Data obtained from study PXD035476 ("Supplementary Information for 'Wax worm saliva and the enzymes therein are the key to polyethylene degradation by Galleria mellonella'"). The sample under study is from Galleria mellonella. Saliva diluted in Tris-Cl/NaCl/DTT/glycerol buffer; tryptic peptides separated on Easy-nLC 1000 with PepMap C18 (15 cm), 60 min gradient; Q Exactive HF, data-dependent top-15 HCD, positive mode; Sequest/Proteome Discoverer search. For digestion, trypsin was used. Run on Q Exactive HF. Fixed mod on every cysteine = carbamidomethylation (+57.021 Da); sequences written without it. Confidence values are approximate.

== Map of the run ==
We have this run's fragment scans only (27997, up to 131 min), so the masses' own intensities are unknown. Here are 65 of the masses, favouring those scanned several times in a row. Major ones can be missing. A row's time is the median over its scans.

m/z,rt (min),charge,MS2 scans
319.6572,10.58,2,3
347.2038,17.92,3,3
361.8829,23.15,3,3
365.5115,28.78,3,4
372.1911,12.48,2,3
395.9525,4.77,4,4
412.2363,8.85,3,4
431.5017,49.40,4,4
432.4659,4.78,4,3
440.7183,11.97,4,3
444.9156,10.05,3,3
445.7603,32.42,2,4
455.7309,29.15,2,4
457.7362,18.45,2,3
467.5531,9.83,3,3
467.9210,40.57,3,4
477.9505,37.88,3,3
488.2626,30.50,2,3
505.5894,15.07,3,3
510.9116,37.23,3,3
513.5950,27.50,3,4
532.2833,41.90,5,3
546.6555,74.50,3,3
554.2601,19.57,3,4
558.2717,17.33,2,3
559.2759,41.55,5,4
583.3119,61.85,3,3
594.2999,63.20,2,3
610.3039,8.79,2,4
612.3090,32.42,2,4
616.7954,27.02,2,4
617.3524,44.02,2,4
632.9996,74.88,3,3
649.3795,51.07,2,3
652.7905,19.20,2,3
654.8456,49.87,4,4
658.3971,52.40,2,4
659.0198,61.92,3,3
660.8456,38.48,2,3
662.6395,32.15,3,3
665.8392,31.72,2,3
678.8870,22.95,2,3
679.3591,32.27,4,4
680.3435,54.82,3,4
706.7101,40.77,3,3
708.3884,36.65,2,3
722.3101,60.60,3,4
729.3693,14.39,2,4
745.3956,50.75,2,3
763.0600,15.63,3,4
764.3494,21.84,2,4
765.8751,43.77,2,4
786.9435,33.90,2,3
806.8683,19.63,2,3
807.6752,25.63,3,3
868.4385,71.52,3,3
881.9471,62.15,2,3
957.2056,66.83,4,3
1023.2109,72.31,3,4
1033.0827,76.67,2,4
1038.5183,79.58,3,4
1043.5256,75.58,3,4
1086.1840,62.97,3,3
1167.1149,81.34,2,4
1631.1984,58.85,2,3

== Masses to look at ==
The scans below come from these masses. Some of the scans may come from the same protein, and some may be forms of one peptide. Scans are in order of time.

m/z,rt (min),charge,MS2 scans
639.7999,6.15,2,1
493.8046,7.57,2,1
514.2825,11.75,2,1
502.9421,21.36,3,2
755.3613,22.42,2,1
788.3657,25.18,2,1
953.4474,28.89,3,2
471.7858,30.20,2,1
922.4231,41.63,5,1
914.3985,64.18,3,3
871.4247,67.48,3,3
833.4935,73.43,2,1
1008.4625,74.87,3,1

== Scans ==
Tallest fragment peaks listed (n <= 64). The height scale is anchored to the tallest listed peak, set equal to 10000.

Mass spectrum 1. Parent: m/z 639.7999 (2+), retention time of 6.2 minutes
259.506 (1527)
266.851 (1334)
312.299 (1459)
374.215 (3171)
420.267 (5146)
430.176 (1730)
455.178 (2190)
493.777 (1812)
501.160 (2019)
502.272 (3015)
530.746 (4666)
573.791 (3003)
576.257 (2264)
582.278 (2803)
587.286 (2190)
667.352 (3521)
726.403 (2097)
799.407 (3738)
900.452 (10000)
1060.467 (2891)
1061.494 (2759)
Interpretation: not identified

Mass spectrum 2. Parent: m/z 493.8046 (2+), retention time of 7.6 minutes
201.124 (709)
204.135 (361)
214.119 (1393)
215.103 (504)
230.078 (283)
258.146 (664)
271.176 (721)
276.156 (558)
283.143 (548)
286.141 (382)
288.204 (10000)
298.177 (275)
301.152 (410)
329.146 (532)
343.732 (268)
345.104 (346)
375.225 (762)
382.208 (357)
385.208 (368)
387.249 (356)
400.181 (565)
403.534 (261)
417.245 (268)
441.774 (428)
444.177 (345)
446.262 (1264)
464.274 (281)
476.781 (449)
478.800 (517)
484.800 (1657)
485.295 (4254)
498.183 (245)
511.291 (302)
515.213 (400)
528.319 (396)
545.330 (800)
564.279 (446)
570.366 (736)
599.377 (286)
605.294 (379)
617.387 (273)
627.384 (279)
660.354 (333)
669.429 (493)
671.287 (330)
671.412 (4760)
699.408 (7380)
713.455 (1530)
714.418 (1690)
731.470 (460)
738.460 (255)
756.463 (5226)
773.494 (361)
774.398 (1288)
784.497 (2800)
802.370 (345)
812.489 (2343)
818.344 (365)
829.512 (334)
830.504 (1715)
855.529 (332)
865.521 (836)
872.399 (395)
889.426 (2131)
Interpretation: no peptide assigned

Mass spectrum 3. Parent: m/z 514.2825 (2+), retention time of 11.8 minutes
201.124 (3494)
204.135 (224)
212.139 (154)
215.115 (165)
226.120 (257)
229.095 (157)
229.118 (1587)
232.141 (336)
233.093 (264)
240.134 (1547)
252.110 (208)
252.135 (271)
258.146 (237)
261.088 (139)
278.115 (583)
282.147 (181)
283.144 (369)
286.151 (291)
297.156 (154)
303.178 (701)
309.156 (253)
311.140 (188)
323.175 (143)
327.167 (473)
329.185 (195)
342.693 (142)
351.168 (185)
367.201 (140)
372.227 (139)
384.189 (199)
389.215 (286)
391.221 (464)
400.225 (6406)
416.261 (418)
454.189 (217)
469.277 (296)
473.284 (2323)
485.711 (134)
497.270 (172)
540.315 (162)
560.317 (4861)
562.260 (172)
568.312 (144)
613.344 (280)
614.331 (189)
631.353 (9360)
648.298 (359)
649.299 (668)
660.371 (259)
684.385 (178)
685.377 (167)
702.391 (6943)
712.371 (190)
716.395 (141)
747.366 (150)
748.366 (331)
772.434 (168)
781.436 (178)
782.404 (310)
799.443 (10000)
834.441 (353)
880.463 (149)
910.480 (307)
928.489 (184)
Interpretation: VEPAASGLAGR, favoured, 75%
Annotated peaks: 201.124 (a2) | 215.115 (y2-NH3) | 229.118 (b2) | 232.141 (y2) | 240.134 (int. PAA) | 258.146 (int. SGL) | 286.151 (y3-NH3) | 303.178 (y3) | 327.167 (int. PAAS) | 329.185 (int. ASGL) | 342.693 (y8-H2O²⁺) | 384.189 (int. PAASG) | 391.221 (y9-H2O²⁺) | 400.225 (y9²⁺) | 416.261 (y4) | 473.284 (y5) | 497.270 (int. PAASGL) | 560.317 (y6) | 613.344 (y7-H2O) | 614.331 (y7-NH3) | 631.353 (y7) | 684.385 (y8-H2O) | 702.391 (y8) | 781.436 (y9-H2O) | 799.443 (y9) | 910.480 (y10-H2O) | 928.489 (y10)

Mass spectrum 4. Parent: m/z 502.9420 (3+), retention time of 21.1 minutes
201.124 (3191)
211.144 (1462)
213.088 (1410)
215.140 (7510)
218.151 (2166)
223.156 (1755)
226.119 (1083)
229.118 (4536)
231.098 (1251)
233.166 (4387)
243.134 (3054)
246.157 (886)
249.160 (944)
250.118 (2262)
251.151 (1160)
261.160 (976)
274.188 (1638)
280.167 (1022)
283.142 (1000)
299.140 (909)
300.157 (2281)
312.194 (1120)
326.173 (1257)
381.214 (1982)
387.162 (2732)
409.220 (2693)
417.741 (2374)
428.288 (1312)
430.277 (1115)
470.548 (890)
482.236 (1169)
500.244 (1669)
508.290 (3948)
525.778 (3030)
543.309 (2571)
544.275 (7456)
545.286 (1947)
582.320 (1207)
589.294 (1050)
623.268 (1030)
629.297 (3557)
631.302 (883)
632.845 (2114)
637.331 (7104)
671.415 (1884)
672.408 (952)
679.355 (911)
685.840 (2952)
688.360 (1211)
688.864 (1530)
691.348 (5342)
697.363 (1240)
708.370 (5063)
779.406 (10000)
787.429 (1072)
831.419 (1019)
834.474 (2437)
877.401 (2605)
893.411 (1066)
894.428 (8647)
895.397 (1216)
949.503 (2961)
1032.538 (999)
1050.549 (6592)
Interpretation: LETLGILEKPEVK and a calcium ion in place of two protons (+37.947 Da), position not fixed by the fragments, outside chance, 25% / LETLM[Oxidation]LELASDKK, outside chance, 15%
From: Probable ATP-dependent RNA helicase kurz (LOC113522224, A0ABM3ML47), if the peptide is right
Annotated peaks, taking the likeliest candidate: 215.140 (a2) | 243.134 (b2) | 326.173 (b3-H2O) | 525.778 (y9²⁺) | 582.320 (y10²⁺) | 632.845 (y11²⁺) | 688.360 (y12-H2O²⁺) | 688.864 (y12-H2O²⁺ M+1) | 697.363 (y12²⁺) | 1032.538 (y9-H2O) | 1050.549 (y9)

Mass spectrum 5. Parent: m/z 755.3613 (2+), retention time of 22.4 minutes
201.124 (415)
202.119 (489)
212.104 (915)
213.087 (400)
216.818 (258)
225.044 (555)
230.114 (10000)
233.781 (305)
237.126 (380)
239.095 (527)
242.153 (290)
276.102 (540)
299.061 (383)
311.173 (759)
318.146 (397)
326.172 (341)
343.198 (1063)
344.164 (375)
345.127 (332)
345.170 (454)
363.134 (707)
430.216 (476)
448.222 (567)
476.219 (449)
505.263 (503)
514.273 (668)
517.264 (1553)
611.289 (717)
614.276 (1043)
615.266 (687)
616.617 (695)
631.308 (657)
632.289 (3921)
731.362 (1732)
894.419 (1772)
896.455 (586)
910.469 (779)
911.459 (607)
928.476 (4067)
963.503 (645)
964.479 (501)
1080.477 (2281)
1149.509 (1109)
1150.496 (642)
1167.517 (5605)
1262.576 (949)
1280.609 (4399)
Interpretation: unknown

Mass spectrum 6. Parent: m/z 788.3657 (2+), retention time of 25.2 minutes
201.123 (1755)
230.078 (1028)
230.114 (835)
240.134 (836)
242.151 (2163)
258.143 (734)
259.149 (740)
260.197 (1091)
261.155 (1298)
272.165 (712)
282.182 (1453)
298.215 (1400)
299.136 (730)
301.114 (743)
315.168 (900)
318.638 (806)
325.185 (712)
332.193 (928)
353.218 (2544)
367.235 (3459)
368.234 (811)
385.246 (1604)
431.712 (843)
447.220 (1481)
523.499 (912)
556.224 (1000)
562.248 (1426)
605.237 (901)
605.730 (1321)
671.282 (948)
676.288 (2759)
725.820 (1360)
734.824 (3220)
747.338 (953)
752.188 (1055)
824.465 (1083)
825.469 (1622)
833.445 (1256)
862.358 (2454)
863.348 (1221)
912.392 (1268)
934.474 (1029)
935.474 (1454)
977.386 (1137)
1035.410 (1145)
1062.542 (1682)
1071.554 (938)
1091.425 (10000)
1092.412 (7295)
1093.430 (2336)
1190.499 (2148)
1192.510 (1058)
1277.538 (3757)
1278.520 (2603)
Interpretation: ALLSVGGDADNDDANK at M+1, probable, 90%
From: Chitinase-like protein EN03 isoform X1 (LOC113519442, A0A6J1X3D8)
Annotated peaks: 230.078 (int. GGD) | 261.155 (y2) | 298.215 (b3) | 301.114 (int. ADN) | 315.168 (y3-NH3) | 332.193 (y3) | 367.235 (b4-H2O) | 385.246 (b4) | 447.220 (y4) | 562.248 (y5) | 676.288 (y6) | 862.358 (y8) | 977.386 (y9) | 1091.425 (y11) | 1190.499 (y12) | 1277.538 (y13)

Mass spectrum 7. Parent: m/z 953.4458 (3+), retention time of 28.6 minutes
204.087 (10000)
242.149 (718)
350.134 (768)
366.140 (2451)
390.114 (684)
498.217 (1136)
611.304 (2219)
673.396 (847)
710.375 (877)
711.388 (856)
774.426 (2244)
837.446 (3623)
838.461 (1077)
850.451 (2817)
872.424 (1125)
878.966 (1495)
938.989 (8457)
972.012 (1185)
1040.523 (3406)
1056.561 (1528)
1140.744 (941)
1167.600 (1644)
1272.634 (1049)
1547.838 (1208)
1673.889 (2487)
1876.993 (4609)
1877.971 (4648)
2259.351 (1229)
Interpretation: no peptide assigned

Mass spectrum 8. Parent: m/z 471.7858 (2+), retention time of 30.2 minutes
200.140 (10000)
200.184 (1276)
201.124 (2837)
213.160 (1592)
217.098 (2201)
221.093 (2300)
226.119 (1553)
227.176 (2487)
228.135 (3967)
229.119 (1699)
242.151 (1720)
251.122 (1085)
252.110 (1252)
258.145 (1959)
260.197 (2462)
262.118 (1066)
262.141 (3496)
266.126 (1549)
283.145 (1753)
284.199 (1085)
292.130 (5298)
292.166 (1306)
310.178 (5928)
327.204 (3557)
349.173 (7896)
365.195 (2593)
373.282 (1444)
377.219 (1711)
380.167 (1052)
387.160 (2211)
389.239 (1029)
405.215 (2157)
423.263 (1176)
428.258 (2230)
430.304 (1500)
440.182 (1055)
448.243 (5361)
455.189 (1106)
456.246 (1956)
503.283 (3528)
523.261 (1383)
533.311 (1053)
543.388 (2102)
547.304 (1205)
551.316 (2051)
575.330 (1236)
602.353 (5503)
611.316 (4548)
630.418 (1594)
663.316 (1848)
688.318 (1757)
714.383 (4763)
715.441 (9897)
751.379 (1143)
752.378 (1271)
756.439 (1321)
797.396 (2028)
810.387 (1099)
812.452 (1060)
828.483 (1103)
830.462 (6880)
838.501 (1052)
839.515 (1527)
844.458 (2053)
Interpretation: NLLVNLEK, secure, 99%
From: Nuclear migration protein nudC (LOC113511597, A0A6J1WC48)
Annotated peaks: 200.140 (a2) | 228.135 (b2) | 258.145 (y2-H2O) | 327.204 (int. LVN) | 389.239 (y3) | 423.263 (b4-NH3) | 456.246 (int. VNLE) | 503.283 (y4) | 602.353 (y5) | 715.441 (y6)

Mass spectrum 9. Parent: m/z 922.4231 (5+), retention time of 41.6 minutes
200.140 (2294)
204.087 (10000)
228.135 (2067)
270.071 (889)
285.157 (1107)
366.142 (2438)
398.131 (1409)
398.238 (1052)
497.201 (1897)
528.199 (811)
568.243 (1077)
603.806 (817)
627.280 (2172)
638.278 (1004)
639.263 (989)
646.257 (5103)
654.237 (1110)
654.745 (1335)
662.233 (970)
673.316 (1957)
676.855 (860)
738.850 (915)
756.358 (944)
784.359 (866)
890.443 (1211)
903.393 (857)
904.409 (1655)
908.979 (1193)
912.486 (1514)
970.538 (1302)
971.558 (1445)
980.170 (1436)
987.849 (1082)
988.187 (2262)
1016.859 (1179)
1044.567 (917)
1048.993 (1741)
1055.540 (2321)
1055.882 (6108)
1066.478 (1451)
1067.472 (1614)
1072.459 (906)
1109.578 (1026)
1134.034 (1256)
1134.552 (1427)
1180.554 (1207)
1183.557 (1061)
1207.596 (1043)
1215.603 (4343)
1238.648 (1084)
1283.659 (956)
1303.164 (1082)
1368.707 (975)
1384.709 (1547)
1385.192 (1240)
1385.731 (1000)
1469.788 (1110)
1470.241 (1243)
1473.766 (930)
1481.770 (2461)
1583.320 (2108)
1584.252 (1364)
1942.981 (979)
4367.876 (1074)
Interpretation: none found

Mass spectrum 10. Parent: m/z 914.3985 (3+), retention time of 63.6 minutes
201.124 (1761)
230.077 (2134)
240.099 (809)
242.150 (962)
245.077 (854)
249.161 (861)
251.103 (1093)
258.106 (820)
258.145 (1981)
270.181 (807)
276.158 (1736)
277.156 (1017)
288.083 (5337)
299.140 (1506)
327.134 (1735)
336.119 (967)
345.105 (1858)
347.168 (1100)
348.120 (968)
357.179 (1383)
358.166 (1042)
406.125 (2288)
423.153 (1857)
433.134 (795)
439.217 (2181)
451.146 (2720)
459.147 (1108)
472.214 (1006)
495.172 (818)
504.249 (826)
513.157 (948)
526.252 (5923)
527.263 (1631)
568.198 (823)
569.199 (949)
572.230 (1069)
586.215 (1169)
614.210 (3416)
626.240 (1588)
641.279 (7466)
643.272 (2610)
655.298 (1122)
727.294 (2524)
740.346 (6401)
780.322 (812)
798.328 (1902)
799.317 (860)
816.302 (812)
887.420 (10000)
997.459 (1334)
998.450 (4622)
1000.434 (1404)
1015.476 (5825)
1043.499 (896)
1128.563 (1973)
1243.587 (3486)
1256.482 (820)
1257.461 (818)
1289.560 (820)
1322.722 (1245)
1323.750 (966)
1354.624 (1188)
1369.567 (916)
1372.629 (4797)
Interpretation: unidentified
Part of the spectrum fits: NGDYYLANDDNIEDIQFVDSYEK [z=3] - 276.158 (y2) | 439.217 (y3) | 526.252 (y4) | 641.279 (y5) | 740.346 (y6) | 887.420 (y7) | 1015.476 (y8) | 1128.563 (y9) | 1243.587 (y10) | 1372.629 (y11)

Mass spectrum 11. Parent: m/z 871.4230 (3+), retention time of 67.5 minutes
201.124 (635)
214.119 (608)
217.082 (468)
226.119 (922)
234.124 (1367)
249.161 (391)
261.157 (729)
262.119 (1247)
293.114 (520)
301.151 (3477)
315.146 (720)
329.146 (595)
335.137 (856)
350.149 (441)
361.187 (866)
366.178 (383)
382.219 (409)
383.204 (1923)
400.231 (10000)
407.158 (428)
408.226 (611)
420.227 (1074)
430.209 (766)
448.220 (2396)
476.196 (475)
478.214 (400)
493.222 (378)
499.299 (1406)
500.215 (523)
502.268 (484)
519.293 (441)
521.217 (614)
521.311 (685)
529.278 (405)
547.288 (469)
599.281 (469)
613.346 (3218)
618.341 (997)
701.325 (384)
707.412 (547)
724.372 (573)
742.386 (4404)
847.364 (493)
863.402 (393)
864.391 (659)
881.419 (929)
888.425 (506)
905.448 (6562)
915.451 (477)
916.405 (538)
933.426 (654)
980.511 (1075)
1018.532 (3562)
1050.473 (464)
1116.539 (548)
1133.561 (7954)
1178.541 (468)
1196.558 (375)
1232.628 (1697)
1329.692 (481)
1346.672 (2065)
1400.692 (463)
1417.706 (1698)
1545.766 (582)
Interpretation: no peptide assigned

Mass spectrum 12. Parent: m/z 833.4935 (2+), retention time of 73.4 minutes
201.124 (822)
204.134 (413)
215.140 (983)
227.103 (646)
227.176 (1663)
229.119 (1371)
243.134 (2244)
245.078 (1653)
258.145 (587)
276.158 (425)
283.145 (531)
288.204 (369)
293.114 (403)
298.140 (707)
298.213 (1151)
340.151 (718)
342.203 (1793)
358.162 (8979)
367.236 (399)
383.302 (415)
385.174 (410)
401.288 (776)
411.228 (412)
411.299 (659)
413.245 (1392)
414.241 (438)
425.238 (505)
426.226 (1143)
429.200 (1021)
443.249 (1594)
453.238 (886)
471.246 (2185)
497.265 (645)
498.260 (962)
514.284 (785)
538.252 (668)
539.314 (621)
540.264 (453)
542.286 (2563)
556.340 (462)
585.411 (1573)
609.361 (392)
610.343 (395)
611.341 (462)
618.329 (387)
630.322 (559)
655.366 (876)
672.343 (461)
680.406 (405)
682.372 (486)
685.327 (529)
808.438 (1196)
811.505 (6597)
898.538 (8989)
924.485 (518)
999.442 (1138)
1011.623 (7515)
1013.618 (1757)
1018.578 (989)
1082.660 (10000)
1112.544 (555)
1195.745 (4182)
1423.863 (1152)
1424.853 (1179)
Interpretation: IEDLLALSPEAILLR, secure, 99%
From: Plastin-2 (LOC113519427, A0A6J1X347)
Annotated peaks: 201.124 (int. LS) | 215.140 (a2) | 227.103 (int. PE) | 227.176 (int. LL) | 229.119 (int. DL) | 243.134 (b2) | 245.078 (int. ED) | 288.204 (y2) | 298.140 (int. PEA) | 298.213 (int. LLA) | 340.151 (b3-H2O) | 342.203 (int. DLL) | 358.162 (b3) | 385.174 (int. SPEA) | 401.288 (y3) | 411.228 (int. PEAI) | 411.299 (int. LLAL) | 443.249 (a4) | 453.238 (b4-H2O) | 471.246 (b4) | 585.411 (y5) | 655.366 (b6) | 811.505 (y7) | 898.538 (y8) | 1011.623 (y9) | 1082.660 (y10) | 1195.745 (y11) | 1423.863 (y13)

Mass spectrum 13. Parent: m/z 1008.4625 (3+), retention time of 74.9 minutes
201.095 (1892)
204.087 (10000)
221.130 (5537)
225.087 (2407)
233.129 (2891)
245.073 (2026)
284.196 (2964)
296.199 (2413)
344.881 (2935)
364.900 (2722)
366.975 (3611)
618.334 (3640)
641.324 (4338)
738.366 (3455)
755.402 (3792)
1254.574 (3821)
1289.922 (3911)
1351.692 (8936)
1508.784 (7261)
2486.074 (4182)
Interpretation: no reliable match

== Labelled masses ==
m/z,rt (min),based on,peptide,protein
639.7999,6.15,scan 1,not assigned,-
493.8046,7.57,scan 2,not assigned,-
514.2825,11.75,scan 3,VEPAASGLAGR (uncertain),-
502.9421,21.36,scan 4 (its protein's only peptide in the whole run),LETLGILEKPEVK + a calcium ion in place of two protons (+37.947 Da) (site open) (only a guess),"Probable ATP-dependent RNA helicase kurz (A0ABM3ML47), if the peptide is right (rests on one peptide)"
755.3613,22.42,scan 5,not assigned,-
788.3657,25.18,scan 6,ALLSVGGDADNDDANK at M+1,Chitinase-like protein EN03 isoform X1 (A0A6J1X3D8)
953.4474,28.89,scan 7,not assigned,-
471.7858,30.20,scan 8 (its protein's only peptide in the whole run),NLLVNLEK,Nuclear migration protein nudC (A0A6J1WC48) (rests on one peptide)
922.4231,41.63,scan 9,not assigned,-
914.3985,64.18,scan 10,not assigned,-
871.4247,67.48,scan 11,not assigned,-
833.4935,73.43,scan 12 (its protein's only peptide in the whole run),IEDLLALSPEAILLR,Plastin-2 (A0A6J1X347) (rests on one peptide)
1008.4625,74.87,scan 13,not assigned,-